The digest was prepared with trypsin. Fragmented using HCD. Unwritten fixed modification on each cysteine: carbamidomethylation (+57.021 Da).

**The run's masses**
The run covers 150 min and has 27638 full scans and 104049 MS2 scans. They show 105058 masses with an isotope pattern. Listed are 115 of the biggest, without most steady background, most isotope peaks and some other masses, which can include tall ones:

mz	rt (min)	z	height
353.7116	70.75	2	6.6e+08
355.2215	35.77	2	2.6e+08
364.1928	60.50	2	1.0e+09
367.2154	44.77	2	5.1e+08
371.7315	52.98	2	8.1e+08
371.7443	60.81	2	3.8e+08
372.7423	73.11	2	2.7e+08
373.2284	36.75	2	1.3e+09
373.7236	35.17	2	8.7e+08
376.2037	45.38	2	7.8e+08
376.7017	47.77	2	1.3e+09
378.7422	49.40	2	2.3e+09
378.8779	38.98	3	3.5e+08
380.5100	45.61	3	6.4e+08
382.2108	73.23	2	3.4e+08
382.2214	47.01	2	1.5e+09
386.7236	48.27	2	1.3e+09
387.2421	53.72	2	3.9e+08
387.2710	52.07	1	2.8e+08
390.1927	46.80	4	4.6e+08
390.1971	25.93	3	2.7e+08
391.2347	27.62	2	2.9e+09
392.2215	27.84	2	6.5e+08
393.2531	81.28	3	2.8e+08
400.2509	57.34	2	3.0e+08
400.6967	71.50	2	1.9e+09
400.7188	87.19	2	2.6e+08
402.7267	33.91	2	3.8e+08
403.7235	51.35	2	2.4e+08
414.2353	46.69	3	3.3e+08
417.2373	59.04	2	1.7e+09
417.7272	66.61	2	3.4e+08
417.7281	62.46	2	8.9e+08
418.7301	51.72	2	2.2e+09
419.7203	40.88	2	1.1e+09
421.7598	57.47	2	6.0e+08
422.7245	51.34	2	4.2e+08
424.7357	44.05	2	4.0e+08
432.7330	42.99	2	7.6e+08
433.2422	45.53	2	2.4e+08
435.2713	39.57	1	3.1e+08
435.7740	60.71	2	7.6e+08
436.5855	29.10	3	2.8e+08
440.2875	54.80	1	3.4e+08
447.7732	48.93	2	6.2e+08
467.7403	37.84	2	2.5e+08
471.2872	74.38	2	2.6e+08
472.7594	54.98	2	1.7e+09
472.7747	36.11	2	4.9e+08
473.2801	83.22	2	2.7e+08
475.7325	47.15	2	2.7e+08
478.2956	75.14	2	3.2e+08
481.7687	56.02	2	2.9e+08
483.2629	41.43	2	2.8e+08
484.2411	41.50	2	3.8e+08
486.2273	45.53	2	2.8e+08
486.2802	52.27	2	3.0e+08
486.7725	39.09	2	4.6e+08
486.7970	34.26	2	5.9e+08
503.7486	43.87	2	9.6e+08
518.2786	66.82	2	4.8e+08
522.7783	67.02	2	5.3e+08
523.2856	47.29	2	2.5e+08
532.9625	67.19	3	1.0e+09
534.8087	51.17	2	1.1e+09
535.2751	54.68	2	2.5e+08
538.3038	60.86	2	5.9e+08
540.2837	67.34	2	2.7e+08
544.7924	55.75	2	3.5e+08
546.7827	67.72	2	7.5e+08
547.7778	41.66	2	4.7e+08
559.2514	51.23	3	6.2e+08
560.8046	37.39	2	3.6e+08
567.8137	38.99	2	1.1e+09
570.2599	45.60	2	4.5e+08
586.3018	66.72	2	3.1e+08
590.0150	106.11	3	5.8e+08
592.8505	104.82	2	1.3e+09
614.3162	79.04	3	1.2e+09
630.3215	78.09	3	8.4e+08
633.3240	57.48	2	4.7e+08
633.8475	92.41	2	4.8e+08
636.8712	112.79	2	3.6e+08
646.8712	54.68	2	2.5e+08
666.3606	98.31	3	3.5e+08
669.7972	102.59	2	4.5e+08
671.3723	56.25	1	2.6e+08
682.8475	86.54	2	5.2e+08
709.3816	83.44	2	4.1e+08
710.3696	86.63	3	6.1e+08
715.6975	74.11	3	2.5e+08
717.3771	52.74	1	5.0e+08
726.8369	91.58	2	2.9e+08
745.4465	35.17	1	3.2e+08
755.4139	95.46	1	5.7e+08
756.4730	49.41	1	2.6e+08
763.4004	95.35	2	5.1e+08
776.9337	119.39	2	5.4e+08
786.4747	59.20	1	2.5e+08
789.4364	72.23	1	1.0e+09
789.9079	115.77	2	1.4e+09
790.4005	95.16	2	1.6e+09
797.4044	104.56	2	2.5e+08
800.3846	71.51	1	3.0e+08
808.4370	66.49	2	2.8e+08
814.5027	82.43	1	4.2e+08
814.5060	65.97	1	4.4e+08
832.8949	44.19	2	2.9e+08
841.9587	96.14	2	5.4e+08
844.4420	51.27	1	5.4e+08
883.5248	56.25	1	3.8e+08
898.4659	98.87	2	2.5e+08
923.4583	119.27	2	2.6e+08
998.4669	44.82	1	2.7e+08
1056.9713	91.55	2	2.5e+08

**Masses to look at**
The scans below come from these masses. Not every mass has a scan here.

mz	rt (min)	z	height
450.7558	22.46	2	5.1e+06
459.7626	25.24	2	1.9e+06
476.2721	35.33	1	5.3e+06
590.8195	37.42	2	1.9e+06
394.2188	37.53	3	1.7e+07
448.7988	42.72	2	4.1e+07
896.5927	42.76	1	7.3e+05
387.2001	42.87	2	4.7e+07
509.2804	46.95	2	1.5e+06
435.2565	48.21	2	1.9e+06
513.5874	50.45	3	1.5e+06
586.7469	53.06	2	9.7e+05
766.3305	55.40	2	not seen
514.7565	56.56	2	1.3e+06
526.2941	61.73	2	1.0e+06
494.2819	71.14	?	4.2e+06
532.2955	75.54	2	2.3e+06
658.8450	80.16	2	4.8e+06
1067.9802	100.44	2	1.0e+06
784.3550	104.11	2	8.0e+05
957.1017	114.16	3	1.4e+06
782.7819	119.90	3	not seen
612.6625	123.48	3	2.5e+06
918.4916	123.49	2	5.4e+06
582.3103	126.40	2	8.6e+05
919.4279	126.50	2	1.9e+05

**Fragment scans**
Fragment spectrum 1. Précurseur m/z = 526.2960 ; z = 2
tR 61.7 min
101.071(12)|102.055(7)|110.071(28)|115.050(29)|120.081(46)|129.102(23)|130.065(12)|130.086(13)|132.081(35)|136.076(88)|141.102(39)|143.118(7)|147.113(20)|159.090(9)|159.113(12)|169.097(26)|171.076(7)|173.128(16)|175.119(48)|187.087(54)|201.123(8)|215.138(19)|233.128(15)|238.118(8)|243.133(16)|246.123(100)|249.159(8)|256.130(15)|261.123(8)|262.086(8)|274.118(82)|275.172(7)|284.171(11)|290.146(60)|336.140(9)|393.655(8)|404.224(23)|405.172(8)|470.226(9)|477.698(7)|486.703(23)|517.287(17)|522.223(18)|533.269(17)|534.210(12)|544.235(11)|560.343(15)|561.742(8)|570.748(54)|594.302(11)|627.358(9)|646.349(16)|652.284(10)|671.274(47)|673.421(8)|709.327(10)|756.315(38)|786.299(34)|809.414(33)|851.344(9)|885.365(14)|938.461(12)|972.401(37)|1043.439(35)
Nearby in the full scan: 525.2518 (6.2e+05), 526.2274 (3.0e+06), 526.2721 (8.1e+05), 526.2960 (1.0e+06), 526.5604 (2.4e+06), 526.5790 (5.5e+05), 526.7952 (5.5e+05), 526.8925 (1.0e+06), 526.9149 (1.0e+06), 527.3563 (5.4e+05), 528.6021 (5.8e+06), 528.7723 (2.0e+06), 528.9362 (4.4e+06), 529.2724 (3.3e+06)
Interpreted peaks: 147.113 -> y1; 275.172 -> y2; 560.343 -> y5; 673.421 -> y6; 129.102 -> y1-H2O; 130.086 -> y1-NH3; 101.071 -> a1; 517.287 -> p-H2O(2+); 136.076 -> Y immonium
What it could be:
#1 QSYITALQK (prob. 90%)

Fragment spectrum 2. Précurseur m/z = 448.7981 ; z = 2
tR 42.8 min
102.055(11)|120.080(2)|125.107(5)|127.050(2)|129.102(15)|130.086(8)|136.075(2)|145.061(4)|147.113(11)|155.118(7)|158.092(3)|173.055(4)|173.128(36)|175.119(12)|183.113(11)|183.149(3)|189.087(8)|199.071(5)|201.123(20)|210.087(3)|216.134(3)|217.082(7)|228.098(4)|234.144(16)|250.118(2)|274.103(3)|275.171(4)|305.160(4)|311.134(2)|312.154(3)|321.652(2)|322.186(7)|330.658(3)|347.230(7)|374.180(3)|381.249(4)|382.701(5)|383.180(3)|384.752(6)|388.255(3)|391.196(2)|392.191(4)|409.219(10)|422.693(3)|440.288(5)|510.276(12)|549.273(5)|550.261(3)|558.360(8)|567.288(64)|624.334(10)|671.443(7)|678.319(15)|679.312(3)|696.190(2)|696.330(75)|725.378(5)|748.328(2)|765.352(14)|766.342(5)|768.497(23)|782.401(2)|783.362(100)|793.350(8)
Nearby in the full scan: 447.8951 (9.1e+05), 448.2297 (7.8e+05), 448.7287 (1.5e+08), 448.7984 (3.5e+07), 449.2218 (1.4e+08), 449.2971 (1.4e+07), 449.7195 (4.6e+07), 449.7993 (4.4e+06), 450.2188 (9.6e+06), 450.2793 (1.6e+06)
Interpreted peaks: 147.113 -> y1; 275.171 -> y3; 388.255 -> y4; 558.360 -> y6; 671.443 -> y7; 768.497 -> y8; 384.752 -> y8(2+); 129.102 -> y1-H2O; 130.086 -> y1-NH3; 201.123 -> y2-NH3; 440.288 -> p-NH3(2+)
What it could be:
#1 KPIGLIGAK (prob. 90%)
Likely interfering peptide: DGTNYLSK/2 at m/z 449.22, with 173.055 -> b2; 234.144 -> y2; 274.103 -> b3; 347.230 -> y3; 624.334 -> y5; 725.378 -> y6; 782.401 -> y7

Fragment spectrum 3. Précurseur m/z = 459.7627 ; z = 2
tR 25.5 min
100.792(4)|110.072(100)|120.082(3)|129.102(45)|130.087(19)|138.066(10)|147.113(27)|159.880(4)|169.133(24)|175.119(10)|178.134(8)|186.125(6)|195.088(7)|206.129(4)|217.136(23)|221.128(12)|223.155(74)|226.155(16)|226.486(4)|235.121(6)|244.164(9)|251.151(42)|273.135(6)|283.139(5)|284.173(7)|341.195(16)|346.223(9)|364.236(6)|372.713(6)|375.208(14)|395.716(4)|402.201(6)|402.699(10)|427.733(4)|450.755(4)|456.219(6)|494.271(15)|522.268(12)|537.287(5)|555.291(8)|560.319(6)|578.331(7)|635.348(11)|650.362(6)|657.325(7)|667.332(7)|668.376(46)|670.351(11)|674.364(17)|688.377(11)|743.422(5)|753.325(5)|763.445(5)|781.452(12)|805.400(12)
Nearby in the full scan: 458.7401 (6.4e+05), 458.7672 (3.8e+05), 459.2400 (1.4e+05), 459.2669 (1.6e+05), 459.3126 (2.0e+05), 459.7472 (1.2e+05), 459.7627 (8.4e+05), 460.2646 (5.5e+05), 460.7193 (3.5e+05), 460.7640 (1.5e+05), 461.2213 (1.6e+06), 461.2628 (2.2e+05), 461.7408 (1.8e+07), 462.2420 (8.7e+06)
Interpreted peaks: 147.113 -> y1; 284.173 -> y2; 341.195 -> y3; 456.219 -> y4; 555.291 -> y5; 668.376 -> y6; 781.452 -> y7; 251.151 -> b2; 364.236 -> b3; 578.331 -> b5; 635.348 -> b6; 129.102 -> y1-H2O; 130.087 -> y1-NH3; 650.362 -> y6-H2O; 763.445 -> y7-H2O; 346.223 -> b3-H2O; 560.319 -> b5-H2O; 223.155 -> a2; 450.755 -> p-H2O(2+); 195.088 -> internal GH; 110.072 -> H immonium
What it could be:
#1 HIIVDGHK (prob. 99%)

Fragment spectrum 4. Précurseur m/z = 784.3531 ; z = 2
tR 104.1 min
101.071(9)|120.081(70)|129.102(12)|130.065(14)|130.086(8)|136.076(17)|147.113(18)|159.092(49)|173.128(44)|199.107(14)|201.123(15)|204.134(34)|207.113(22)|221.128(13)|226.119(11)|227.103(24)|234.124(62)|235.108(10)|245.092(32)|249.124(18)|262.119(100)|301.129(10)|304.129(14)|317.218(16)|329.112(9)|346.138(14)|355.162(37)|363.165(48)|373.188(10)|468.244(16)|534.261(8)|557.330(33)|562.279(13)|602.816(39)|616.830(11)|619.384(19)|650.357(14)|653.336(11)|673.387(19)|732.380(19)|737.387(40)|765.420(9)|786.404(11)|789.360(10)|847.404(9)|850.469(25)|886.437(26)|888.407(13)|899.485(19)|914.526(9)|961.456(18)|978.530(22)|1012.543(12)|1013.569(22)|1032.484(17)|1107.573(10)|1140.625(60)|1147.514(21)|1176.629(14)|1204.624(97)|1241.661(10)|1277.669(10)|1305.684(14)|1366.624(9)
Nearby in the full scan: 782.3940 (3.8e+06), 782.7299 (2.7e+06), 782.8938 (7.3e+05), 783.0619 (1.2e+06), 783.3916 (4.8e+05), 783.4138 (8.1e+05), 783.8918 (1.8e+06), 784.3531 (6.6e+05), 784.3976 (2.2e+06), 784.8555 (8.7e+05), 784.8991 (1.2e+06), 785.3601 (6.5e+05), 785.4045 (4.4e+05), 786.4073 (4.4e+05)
Interpreted peaks: 562.279 -> y4; 732.380 -> y6; 847.404 -> y7; 961.456 -> y8; 1032.484 -> y9; 1147.514 -> y10; 235.108 -> b2; 207.113 -> a2; 120.081 -> F immonium; 159.092 -> W immonium
What it could be:
#1 SFWDANDGLCLNR (prob. 95%)

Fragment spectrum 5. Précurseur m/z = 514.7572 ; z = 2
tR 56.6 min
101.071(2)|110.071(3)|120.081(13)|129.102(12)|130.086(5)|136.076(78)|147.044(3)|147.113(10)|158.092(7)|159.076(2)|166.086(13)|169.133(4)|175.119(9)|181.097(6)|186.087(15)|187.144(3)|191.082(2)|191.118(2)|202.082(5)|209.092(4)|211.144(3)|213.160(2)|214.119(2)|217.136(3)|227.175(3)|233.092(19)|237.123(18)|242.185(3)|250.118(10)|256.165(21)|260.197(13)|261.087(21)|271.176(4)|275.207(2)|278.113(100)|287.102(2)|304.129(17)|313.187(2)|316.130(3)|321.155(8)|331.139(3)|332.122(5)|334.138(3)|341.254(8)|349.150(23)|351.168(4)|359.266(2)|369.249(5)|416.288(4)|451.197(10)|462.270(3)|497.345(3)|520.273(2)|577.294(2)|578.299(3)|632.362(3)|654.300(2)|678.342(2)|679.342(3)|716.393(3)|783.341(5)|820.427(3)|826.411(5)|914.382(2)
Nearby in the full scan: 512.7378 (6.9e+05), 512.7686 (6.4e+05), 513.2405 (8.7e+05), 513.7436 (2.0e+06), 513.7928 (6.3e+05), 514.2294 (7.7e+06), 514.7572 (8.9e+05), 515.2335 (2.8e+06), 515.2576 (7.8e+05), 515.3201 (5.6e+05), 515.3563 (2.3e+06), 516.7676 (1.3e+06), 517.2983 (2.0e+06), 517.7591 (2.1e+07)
Interpreted peaks: 147.113 -> y1; 275.207 -> y2; 632.362 -> y5; 820.427 -> y7; 209.092 -> b2; 129.102 -> y1-H2O; 130.086 -> y1-NH3; 191.082 -> b2-H2O; 181.097 -> a2; 101.071 -> Q immonium
What it could be:
#1 (pyro)-QPGMEDLKK (prob. 90%)

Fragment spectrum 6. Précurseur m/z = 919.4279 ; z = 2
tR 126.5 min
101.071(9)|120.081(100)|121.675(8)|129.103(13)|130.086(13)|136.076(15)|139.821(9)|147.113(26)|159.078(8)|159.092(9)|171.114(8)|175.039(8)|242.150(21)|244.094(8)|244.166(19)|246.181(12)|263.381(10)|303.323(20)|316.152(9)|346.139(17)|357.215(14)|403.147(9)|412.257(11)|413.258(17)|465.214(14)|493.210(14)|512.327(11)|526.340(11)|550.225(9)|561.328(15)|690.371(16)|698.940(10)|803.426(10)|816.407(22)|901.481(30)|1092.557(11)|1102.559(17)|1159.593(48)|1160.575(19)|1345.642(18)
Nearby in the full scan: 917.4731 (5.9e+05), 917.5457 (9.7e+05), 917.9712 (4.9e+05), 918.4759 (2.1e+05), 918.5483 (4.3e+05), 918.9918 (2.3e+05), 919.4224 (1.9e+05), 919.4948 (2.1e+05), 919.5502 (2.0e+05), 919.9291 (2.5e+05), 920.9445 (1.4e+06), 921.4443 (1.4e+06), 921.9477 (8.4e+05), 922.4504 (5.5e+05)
Interpreted peaks: 147.113 -> y1; 246.181 -> y2; 561.328 -> y5; 690.371 -> y6; 1102.559 -> y10; 1159.593 -> y11; 1345.642 -> y13; 346.139 -> b3; 493.210 -> b4; 550.225 -> b5; 129.103 -> y1-H2O; 130.086 -> y1-NH3; 357.215 -> y3-H2O; 465.214 -> a4; 244.094 -> internal GEG; 316.152 -> internal DSI; 101.071 -> Q immonium; 120.081 -> F immonium
What it could be:
#1 (pyro)-QFSFGEGPDSIESVEVK (prob. 99%)

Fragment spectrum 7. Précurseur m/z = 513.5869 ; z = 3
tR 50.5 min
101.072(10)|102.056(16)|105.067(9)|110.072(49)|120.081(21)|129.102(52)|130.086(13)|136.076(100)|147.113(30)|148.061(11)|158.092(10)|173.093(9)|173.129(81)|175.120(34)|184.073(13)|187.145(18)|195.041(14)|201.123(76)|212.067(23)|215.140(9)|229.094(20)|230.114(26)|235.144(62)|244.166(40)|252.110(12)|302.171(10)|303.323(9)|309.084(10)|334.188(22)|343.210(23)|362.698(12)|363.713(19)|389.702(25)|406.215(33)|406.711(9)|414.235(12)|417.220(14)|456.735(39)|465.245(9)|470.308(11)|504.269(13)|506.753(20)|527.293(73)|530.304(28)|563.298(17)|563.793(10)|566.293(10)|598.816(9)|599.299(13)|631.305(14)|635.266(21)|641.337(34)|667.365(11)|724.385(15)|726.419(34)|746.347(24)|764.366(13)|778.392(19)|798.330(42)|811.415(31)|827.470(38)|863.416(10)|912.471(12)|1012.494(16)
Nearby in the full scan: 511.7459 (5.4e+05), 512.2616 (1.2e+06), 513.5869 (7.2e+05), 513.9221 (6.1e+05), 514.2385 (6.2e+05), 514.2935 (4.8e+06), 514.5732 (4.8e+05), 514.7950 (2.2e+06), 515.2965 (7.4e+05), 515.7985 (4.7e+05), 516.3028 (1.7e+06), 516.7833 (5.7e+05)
Interpreted peaks: 175.120 -> y1; 343.210 -> y3; 527.293 -> y5; 641.337 -> y6; 778.392 -> y7; 389.702 -> y7(2+); 1012.494 -> y9; 506.753 -> y9(2+); 563.298 -> y10(2+); 598.816 -> y11(2+); 229.094 -> b2; 158.092 -> y1-NH3; 212.067 -> b2-NH3; 110.072 -> H immonium; 120.081 -> F immonium
What it could be:
#1 NNNALSFHNPSPAR (prob. 99%)

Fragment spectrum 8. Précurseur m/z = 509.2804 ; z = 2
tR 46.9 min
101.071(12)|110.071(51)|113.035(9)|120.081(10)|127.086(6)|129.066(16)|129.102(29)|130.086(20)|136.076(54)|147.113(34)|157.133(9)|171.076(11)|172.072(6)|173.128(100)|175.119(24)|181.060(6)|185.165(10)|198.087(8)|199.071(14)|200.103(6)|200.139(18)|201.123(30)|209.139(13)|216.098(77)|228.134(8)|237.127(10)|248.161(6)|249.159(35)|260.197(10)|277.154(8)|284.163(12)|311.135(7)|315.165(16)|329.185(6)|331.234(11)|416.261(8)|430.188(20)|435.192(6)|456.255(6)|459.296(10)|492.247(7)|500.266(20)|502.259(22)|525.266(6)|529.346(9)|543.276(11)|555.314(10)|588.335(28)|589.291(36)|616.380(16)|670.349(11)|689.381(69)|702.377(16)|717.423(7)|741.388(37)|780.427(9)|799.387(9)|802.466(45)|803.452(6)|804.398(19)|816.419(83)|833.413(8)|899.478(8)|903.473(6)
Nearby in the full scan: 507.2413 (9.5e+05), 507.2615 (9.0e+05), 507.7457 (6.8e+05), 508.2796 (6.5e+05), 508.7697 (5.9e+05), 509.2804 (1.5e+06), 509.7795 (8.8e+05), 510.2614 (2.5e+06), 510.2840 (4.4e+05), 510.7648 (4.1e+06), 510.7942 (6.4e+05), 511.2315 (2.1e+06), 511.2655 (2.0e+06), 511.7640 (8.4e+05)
Interpreted peaks: 147.113 -> y1; 260.197 -> y2; 331.234 -> y3; 459.296 -> y4; 588.335 -> y5; 689.381 -> y6; 802.466 -> y7; 216.098 -> b2; 329.185 -> b3; 129.102 -> y1-H2O; 130.086 -> y1-NH3; 899.478 -> y8-NH3; 198.087 -> b2-H2O; 199.071 -> b2-NH3; 101.071 -> Q immonium
What it could be:
#1 TNLTEQAIK (prob. 99%)
Likely interfering peptide: QGDTSIQIR/2 at m/z 509.27, with 175.119 -> y1; 416.261 -> y3; 529.346 -> y4; 616.380 -> y5; 717.423 -> y6

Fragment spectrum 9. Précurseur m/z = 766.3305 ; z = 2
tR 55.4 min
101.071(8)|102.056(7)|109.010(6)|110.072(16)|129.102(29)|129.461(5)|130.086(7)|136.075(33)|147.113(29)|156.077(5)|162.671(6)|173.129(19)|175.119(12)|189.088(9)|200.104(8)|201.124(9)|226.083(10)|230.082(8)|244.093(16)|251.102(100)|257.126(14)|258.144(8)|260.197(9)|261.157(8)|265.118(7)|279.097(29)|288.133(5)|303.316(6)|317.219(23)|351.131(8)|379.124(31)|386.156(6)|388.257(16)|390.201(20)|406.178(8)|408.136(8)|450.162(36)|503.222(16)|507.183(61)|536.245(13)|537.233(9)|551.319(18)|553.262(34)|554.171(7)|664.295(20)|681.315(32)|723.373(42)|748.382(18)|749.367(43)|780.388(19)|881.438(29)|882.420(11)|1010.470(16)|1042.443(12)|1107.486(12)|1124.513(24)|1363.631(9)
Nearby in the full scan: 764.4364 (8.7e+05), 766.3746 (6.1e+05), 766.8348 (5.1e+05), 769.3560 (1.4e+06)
Interpreted peaks: 147.113 -> y1; 390.201 -> y3; 553.262 -> y4; 681.315 -> y5; 780.388 -> y6; 881.438 -> y7; 1010.470 -> y8; 1124.513 -> y9; 279.097 -> b2; 408.136 -> b3; 129.102 -> y1-H2O; 130.086 -> y1-NH3; 258.144 -> y2-H2O; 536.245 -> y4-NH3; 664.295 -> y5-NH3; 1107.486 -> y9-NH3; 251.102 -> a2; 173.129 -> internal TV-CO; 201.124 -> internal TV; 226.083 -> internal EN-H2O; 244.093 -> internal EN; 101.071 -> Q immonium; 102.056 -> E immonium; 136.075 -> Y immonium
What it could be:
#1 DYENETVQYNEK (prob. 99%)

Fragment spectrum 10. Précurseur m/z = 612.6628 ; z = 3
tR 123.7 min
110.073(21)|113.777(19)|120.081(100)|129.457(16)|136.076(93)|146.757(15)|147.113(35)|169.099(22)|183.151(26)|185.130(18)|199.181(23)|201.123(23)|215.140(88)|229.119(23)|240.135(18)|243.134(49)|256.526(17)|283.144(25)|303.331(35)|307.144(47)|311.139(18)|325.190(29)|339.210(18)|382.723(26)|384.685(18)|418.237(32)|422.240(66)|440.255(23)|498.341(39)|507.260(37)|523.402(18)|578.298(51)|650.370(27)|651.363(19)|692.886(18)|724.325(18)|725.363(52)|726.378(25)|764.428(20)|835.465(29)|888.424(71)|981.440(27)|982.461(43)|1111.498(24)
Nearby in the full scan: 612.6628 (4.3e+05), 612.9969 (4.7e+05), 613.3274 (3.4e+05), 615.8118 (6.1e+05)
Interpreted peaks: 147.113 -> y1; 307.144 -> y2; 507.260 -> y4; 578.298 -> y5; 725.363 -> y6; 888.424 -> y7; 169.099 -> b2; 240.135 -> b3; 440.255 -> b5; 764.428 -> b8; 835.465 -> b9; 422.240 -> b5-H2O; 185.130 -> internal AL; 201.123 -> internal VT; 283.144 -> internal YF-CO; 311.139 -> internal YF; 325.190 -> internal PLN; 120.081 -> F immonium; 136.076 -> Y immonium
What it could be:
#1 PAAVTPLNALYFASLCK (prob. 99%)

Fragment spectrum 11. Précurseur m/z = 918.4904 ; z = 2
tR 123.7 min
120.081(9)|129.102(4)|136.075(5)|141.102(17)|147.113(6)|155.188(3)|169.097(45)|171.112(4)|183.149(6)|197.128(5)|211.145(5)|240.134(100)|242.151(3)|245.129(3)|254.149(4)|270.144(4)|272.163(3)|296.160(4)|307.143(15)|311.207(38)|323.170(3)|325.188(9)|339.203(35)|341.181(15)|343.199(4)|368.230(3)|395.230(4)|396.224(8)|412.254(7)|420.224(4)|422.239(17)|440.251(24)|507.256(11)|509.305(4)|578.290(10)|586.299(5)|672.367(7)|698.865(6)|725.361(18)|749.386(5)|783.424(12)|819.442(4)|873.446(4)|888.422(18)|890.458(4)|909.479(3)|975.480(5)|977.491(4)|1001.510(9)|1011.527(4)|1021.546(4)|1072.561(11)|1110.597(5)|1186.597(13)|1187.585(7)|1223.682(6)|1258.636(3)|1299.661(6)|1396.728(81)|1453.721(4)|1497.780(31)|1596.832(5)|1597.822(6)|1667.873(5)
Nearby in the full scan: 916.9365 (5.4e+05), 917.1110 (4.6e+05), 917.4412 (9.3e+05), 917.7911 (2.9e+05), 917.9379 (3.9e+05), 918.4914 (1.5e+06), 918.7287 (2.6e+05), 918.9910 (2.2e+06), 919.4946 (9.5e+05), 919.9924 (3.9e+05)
Same neutral mass as scan 10, at another charge and at about the same time. The peaks in common include scan 10's b3, b5, y1, y2, y4, y5, y6 and y7.
Interpreted peaks: 147.113 -> y1; 307.143 -> y2; 420.224 -> y3; 507.256 -> y4; 578.290 -> y5; 725.361 -> y6; 888.422 -> y7; 1001.510 -> y8; 1072.561 -> y9; 1186.597 -> y10; 1299.661 -> y11; 1396.728 -> y12; 698.865 -> y12(2+); 1497.780 -> y13; 749.386 -> y13(2+); 1596.832 -> y14; 1667.873 -> y15; 169.097 -> b2; 240.134 -> b3; 339.203 -> b4; 440.251 -> b5; 129.102 -> y1-H2O; 422.239 -> b5-H2O; 141.102 -> a2; 311.207 -> a4; 412.254 -> a5; 909.479 -> p-H2O(2+); 171.112 -> internal AV; 183.149 -> internal PL-CO; 211.145 -> internal PL; 242.151 -> internal AAV; 325.188 -> internal PLN; 343.199 -> internal AAVT; 396.224 -> internal PLNA; 509.305 -> internal PLNAL; 672.367 -> internal PLNALY; 120.081 -> F immonium; 136.075 -> Y immonium; 1597.822 -> y14 iso1
What it could be:
#1 PAAVTPLNALYFASLCK (prob. 99%)

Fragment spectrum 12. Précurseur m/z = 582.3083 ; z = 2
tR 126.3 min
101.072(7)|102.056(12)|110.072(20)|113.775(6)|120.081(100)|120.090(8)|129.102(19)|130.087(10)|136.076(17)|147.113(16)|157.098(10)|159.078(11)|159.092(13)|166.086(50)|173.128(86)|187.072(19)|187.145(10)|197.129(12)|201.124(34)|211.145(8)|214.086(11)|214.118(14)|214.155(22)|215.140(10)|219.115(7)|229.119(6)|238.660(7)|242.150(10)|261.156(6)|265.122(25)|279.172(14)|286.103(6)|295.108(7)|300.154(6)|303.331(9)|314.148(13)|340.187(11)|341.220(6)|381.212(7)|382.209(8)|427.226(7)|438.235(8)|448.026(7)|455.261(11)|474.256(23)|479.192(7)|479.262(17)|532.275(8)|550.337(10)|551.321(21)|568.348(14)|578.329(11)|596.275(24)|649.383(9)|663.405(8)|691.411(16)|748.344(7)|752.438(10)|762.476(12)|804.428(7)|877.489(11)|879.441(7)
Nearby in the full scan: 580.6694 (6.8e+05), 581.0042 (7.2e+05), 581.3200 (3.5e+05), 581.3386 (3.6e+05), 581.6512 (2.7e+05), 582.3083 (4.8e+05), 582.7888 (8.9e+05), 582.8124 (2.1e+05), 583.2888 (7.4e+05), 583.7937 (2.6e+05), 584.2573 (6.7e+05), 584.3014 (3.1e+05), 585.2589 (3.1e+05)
Interpreted peaks: 265.122 -> y2; 596.275 -> y5; 242.150 -> b2; 341.220 -> b3; 455.261 -> b4; 568.348 -> b5; 752.438 -> b7; 201.124 -> y2-CH4SO; 532.275 -> y5-CH4SO; 438.235 -> b4-NH3; 550.337 -> b5-H2O; 551.321 -> b5-NH3; 101.072 -> a1; 214.155 -> a2; 120.081 -> F immonium
What it could be:
#1 QIVNIPSFM(ox)V (prob. 99%)

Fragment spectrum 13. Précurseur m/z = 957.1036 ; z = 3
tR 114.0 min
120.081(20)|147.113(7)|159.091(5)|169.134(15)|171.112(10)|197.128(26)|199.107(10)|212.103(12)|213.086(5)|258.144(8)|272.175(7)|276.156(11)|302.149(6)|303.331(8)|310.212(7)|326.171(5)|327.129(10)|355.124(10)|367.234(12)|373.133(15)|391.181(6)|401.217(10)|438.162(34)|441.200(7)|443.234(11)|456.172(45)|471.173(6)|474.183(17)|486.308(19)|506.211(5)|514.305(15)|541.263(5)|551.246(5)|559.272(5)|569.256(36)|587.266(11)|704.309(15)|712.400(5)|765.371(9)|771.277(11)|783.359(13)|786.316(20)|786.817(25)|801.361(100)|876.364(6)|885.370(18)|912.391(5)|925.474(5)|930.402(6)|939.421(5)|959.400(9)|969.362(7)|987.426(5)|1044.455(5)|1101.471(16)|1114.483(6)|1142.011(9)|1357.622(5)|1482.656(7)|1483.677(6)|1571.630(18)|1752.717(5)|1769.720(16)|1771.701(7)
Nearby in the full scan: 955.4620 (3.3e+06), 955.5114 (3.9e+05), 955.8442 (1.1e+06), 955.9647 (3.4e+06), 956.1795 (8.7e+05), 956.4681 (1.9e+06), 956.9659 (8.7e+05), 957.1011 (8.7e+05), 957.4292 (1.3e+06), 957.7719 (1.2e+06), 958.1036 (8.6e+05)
Interpreted peaks: 147.113 -> y1; 276.156 -> y2; 391.181 -> y3; 506.211 -> y4; 704.309 -> y6; 801.361 -> y7; 930.402 -> y8; 1044.455 -> y9; 1101.471 -> y10; 551.246 -> y10(2+); 1571.630 -> y14; 786.316 -> y14(2+); 1769.720 -> y16; 885.370 -> y16(2+); 987.426 -> y18(2+); 1142.011 -> y21(2+); 373.133 -> b3; 474.183 -> b4; 587.266 -> b5; 258.144 -> y2-H2O; 783.359 -> y7-H2O; 912.391 -> y8-H2O; 1752.717 -> y16-NH3; 876.364 -> y16-H2O(2+); 355.124 -> b3-H2O; 456.172 -> b4-H2O; 569.256 -> b5-H2O; 765.371 -> b7-H2O; 559.272 -> a5; 169.134 -> internal PV-CO; 171.112 -> internal IG; 197.128 -> internal PV; 199.107 -> internal PT; 213.086 -> internal PD; 302.149 -> internal GFP; 310.212 -> internal IPV; 367.234 -> internal PVIG; 471.173 -> internal PDEE; 514.305 -> internal PVIGF; 120.081 -> F immonium; 786.817 -> y14(2+) iso1
What it could be:
#1 EDQTIPVIGFPTPDEEGNEPPTDDEK (prob. 99%)

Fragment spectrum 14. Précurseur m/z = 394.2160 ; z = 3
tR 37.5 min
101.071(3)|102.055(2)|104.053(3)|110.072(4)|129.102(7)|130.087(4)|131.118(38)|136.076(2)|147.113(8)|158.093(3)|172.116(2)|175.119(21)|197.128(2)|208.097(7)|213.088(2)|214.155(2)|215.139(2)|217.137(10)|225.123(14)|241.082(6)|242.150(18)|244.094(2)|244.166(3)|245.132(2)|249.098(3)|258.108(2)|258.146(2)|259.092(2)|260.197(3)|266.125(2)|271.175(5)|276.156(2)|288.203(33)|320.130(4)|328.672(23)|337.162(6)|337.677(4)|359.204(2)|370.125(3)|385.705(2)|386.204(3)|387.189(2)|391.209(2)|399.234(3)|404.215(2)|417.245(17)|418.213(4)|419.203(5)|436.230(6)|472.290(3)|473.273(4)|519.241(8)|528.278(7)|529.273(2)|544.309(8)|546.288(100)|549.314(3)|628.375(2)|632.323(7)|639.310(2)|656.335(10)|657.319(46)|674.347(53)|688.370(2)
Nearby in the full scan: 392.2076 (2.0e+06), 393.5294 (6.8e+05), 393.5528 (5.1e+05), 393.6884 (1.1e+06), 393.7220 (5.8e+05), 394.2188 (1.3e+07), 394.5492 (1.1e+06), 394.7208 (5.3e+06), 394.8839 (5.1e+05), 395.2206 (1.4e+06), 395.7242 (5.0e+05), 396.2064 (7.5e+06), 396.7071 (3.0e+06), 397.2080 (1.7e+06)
Interpreted peaks: 147.113 -> y1; 276.156 -> y2; 404.215 -> y3; 519.241 -> y4; 632.323 -> y5; 266.125 -> b2; 337.162 -> b3; 436.230 -> b4; 549.314 -> b5; 129.102 -> y1-H2O; 130.087 -> y1-NH3; 258.146 -> y2-H2O; 386.204 -> y3-H2O; 387.189 -> y3-NH3; 249.098 -> b2-NH3; 419.203 -> b4-NH3; 101.071 -> a1; 102.055 -> E immonium; 110.072 -> H immonium
What it could be:
#1 QHAVILDQEK (prob. 90%)

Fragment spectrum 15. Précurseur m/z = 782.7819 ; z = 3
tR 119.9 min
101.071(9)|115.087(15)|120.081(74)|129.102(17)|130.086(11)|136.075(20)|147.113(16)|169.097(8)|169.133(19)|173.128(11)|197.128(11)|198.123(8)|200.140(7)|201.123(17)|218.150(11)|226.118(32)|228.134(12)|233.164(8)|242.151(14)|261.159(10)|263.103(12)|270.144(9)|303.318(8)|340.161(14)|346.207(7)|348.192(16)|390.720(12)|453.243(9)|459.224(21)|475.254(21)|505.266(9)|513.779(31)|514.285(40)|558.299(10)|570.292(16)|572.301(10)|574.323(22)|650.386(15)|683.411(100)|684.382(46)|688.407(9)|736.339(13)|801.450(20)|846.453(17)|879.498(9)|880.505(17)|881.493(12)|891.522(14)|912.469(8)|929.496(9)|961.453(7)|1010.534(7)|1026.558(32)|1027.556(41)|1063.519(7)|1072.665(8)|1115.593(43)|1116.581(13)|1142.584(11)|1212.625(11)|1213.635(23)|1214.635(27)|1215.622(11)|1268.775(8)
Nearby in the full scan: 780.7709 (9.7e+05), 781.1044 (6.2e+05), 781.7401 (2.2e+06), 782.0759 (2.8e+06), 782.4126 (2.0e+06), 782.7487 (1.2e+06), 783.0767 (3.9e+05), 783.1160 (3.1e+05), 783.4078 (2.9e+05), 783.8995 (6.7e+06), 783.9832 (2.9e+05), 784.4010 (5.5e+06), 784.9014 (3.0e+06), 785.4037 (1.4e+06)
Interpreted peaks: 147.113 -> y1; 218.150 -> y2; 846.453 -> y8; 1115.593 -> y11; 558.299 -> y11(2+); 650.386 -> b7; 891.522 -> b9; 129.102 -> y1-H2O; 130.086 -> y1-NH3; 200.140 -> y2-H2O; 201.123 -> y2-NH3; 929.496 -> y9-H2O; 101.071 -> Q immonium
What it could be:
#1 PLASPALLQVQIPATPTSLETAK (prob. 85%)

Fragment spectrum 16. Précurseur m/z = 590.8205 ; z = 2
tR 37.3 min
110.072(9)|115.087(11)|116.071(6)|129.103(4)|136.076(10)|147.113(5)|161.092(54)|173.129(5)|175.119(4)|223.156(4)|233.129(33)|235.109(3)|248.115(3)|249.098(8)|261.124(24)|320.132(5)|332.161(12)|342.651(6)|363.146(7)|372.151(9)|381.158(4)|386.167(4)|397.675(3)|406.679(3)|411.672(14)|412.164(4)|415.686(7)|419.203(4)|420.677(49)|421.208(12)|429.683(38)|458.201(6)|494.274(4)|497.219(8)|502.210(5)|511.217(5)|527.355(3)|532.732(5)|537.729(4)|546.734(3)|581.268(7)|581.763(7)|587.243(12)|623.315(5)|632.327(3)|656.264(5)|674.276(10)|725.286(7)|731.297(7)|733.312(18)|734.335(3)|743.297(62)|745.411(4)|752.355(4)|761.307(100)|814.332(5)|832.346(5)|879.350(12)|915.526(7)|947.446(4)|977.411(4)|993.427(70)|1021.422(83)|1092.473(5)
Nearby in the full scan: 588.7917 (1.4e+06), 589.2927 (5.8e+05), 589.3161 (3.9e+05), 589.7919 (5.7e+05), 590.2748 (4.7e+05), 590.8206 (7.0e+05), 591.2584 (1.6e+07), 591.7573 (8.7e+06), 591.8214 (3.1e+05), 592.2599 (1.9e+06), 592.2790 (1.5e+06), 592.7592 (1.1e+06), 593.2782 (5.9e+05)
Interpreted peaks: 147.113 -> y1; 632.327 -> y5; 745.411 -> y6; 915.526 -> y8; 129.103 -> y1-H2O; 502.210 -> y4-NH3; 248.115 -> b2-H2O; 249.098 -> b2-NH3; 320.132 -> b3-NH3; 419.203 -> b4-NH3; 110.072 -> H immonium
What it could be:
#1 QHAVILDQEK (prob. 55%)

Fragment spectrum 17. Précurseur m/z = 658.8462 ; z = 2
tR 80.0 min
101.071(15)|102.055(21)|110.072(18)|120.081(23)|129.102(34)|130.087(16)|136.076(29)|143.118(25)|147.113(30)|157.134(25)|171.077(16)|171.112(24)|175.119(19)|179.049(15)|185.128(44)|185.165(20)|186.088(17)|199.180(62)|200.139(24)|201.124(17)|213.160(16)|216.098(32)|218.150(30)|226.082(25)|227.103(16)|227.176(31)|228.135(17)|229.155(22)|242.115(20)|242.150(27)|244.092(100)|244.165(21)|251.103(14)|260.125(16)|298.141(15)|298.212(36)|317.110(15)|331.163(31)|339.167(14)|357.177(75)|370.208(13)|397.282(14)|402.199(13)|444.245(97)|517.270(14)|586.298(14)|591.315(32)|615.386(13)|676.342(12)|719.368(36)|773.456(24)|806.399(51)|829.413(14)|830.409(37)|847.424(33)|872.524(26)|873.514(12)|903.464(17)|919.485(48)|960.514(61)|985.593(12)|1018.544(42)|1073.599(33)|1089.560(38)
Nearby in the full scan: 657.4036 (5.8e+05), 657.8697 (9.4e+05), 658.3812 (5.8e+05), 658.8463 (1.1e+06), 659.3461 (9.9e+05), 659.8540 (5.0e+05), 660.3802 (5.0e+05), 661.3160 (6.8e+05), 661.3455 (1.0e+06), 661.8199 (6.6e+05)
Interpreted peaks: 147.113 -> y1; 218.150 -> y2; 444.245 -> y4; 591.315 -> y5; 719.368 -> y6; 847.424 -> y7; 960.514 -> y8; 1073.599 -> y9; 244.092 -> b2; 357.177 -> b3; 129.102 -> y1-H2O; 130.087 -> y1-NH3; 200.139 -> y2-H2O; 201.124 -> y2-NH3; 829.413 -> y7-H2O; 830.409 -> y7-NH3; 226.082 -> b2-H2O; 339.167 -> b3-H2O; 216.098 -> a2; 298.141 -> internal PEA; 370.208 -> internal LQQ; 101.071 -> Q immonium; 102.055 -> E immonium; 120.081 -> F immonium
What it could be:
#1 NELLQQFPEAK (prob. 99%)

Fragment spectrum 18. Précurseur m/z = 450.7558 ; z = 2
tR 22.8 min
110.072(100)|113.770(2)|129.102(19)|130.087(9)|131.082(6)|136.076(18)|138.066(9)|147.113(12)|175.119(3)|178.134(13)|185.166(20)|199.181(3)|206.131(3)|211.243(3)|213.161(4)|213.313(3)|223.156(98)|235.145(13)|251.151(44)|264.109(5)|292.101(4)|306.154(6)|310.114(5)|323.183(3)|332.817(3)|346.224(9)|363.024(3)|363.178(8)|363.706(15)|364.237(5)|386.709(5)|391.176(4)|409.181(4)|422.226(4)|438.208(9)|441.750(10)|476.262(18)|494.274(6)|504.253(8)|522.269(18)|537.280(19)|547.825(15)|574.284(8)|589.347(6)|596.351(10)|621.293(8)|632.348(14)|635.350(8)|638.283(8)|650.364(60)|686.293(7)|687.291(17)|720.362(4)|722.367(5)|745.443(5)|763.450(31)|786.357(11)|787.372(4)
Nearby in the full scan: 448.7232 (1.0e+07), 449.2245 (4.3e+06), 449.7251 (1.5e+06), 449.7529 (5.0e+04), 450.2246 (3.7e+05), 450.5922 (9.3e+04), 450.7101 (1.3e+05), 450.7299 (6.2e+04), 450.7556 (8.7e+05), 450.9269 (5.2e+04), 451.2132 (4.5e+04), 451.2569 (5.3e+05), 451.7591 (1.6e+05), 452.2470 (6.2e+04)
Interpreted peaks: none
What it could be: not identified

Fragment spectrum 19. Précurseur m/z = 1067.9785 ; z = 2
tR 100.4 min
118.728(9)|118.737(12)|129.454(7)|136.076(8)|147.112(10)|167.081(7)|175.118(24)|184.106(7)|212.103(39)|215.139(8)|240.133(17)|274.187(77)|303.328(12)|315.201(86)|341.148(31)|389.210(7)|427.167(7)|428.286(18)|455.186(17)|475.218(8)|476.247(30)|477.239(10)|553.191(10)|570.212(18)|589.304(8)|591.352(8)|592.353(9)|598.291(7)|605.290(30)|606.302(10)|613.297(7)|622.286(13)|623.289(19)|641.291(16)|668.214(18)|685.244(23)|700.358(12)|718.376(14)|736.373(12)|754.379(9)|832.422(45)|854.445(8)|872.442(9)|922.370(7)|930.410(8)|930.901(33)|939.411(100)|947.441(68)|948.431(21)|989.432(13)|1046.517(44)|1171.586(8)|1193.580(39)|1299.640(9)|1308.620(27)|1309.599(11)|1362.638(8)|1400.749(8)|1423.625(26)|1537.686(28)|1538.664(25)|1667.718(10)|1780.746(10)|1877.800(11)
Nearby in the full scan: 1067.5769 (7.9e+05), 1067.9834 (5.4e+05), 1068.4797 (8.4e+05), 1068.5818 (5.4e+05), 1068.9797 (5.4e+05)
Interpreted peaks: 175.118 -> y1; 274.187 -> y2; 389.210 -> y3; 476.247 -> y4; 605.290 -> y5; 718.376 -> y6; 832.422 -> y7; 947.441 -> y8; 1046.517 -> y9; 1193.580 -> y10; 1308.620 -> y11; 1423.625 -> y12; 1537.686 -> y13; 1780.746 -> y15; 1877.800 -> y16; 939.411 -> y16(2+); 598.291 -> b6; 700.358 -> y6-H2O; 930.410 -> y8-NH3; 930.901 -> y16-NH3(2+); 240.133 -> b3-H2O; 184.106 -> internal PN-CO; 212.103 -> internal PN; 341.148 -> internal PNE; 455.186 -> internal PNEN; 570.212 -> internal PNEND; 685.244 -> internal PNENDD
What it could be:
#1 ASVPNENDDFVDNLESDVR (prob. 99%)

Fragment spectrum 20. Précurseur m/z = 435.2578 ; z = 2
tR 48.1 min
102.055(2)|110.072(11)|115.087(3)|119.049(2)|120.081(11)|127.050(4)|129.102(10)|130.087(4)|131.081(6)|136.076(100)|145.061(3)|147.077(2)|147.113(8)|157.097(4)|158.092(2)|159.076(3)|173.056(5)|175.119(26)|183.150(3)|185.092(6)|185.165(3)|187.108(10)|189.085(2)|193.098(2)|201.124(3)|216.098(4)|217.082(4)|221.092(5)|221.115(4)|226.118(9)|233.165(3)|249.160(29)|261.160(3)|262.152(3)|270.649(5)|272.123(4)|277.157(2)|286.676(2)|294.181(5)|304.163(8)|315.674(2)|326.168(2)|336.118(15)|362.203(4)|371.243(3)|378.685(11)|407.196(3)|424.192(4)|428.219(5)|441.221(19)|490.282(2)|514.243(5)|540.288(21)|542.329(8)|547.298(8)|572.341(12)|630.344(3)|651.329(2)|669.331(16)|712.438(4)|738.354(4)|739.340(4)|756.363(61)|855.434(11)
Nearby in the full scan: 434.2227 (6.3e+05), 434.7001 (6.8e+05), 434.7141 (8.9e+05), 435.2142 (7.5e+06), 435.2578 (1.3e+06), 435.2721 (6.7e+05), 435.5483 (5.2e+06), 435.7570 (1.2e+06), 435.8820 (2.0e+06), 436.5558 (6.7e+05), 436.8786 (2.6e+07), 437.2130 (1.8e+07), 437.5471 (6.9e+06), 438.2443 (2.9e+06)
Interpreted peaks: 147.113 -> y1; 261.160 -> y2; 362.203 -> y3; 572.341 -> y5; 286.676 -> y5(2+); 185.092 -> b2; 129.102 -> y1-H2O; 130.087 -> y1-NH3; 157.097 -> a2
What it could be:
#1 SPIPITNK (prob. 90%)

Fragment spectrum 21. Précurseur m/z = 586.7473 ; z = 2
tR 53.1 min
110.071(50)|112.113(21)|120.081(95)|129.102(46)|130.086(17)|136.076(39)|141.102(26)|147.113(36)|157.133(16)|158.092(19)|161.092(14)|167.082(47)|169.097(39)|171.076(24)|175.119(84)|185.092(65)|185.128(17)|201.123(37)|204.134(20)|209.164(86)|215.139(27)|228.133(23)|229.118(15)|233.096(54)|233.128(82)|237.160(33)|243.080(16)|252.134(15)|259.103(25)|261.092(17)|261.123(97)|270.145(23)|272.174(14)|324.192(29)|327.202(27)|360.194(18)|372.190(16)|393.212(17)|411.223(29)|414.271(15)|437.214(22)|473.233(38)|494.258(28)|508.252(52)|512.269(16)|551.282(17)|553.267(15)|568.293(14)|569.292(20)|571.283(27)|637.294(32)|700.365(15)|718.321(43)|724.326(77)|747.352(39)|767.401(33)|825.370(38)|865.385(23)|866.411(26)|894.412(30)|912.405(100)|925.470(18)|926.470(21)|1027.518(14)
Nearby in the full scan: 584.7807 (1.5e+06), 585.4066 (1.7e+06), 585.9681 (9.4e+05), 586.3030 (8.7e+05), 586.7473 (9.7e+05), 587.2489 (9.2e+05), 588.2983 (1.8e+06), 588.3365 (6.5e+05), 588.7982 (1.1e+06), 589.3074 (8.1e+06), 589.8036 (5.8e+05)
Interpreted peaks: 175.119 -> y1; 437.214 -> y3; 508.252 -> y4; 637.294 -> y5; 724.326 -> y6; 825.370 -> y7; 912.405 -> y8; 261.092 -> b2; 158.092 -> y1-NH3; 243.080 -> b2-H2O; 233.096 -> a2; 120.081 -> F immonium
What it could be:
#1 EMSTSEAFDR (prob. 99%)

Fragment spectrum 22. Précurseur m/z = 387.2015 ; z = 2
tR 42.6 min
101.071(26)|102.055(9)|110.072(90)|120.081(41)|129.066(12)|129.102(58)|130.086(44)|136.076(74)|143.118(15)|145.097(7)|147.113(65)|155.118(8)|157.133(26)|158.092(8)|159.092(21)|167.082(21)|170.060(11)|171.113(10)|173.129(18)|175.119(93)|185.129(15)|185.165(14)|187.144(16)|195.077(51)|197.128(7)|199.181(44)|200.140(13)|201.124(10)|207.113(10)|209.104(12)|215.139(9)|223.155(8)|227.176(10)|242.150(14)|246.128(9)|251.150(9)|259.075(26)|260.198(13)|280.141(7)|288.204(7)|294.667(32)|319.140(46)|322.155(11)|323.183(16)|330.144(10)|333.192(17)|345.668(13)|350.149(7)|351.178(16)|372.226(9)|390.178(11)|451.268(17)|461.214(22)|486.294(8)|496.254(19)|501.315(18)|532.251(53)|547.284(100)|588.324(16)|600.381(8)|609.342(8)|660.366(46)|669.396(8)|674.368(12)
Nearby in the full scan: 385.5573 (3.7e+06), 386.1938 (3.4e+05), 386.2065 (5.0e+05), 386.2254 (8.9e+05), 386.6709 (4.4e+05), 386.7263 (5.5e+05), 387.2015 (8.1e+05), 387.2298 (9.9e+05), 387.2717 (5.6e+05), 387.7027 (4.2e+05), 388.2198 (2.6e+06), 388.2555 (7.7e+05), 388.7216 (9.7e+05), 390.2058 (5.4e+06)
Interpreted peaks: 319.140 -> y2; 390.178 -> y3; 461.214 -> y4; 532.251 -> y5; 129.066 -> b2; 242.150 -> b3; 101.071 -> a2; 280.141 -> internal AAH; 351.178 -> internal AAAH; 110.072 -> H immonium; 136.076 -> Y immonium
What it could be:
#1 GAIAAAHY (prob. 70%)

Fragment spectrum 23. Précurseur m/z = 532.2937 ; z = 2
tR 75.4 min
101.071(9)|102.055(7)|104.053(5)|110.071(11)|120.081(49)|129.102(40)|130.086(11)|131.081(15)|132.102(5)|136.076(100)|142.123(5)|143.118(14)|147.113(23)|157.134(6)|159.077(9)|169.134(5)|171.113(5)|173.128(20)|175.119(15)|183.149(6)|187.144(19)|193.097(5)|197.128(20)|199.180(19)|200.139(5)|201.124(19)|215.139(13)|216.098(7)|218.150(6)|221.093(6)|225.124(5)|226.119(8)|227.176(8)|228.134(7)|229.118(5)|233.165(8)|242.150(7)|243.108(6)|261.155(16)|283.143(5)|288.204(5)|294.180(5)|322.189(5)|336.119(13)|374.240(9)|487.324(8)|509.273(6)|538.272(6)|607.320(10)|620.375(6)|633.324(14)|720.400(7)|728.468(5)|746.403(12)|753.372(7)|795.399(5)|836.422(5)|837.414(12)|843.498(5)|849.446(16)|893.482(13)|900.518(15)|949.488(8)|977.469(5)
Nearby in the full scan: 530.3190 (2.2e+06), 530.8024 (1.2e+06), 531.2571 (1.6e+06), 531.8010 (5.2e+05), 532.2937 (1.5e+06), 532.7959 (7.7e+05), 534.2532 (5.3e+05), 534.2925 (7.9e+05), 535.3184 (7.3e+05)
Interpreted peaks: 147.113 -> y1; 261.155 -> y2; 374.240 -> y3; 487.324 -> y4; 728.468 -> y6; 843.498 -> y7; 900.518 -> y8; 221.093 -> b2; 336.119 -> b3; 129.102 -> y1-H2O; 130.086 -> y1-NH3; 193.097 -> a2; 101.071 -> Q immonium; 136.076 -> Y immonium
What it could be:
#1 YGDLQILNK (prob. 99%)

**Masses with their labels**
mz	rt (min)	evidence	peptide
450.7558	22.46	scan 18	unknown
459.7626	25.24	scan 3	HIIVDGHK
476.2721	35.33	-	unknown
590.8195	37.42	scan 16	QHAVILDQEK (uncertain)
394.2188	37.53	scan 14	QHAVILDQEK
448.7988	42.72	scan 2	KPIGLIGAK
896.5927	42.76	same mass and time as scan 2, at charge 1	KPIGLIGAK
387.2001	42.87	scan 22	GAIAAAHY (uncertain)
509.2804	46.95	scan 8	TNLTEQAIK
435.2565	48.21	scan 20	SPIPITNK
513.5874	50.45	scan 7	NNNALSFHNPSPAR
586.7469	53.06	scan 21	EMSTSEAFDR
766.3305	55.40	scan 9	DYENETVQYNEK
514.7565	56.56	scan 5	(pyro)-QPGMEDLKK
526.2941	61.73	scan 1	QSYITALQK
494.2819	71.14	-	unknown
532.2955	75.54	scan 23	YGDLQILNK
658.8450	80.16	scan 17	NELLQQFPEAK
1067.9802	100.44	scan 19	ASVPNENDDFVDNLESDVR
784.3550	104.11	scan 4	SFWDANDGLCLNR
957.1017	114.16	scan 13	EDQTIPVIGFPTPDEEGNEPPTDDEK
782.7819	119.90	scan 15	PLASPALLQVQIPATPTSLETAK
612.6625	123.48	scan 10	PAAVTPLNALYFASLCK
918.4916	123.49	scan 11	PAAVTPLNALYFASLCK
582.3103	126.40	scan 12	QIVNIPSFM(ox)V
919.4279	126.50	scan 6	(pyro)-QFSFGEGPDSIESVEVK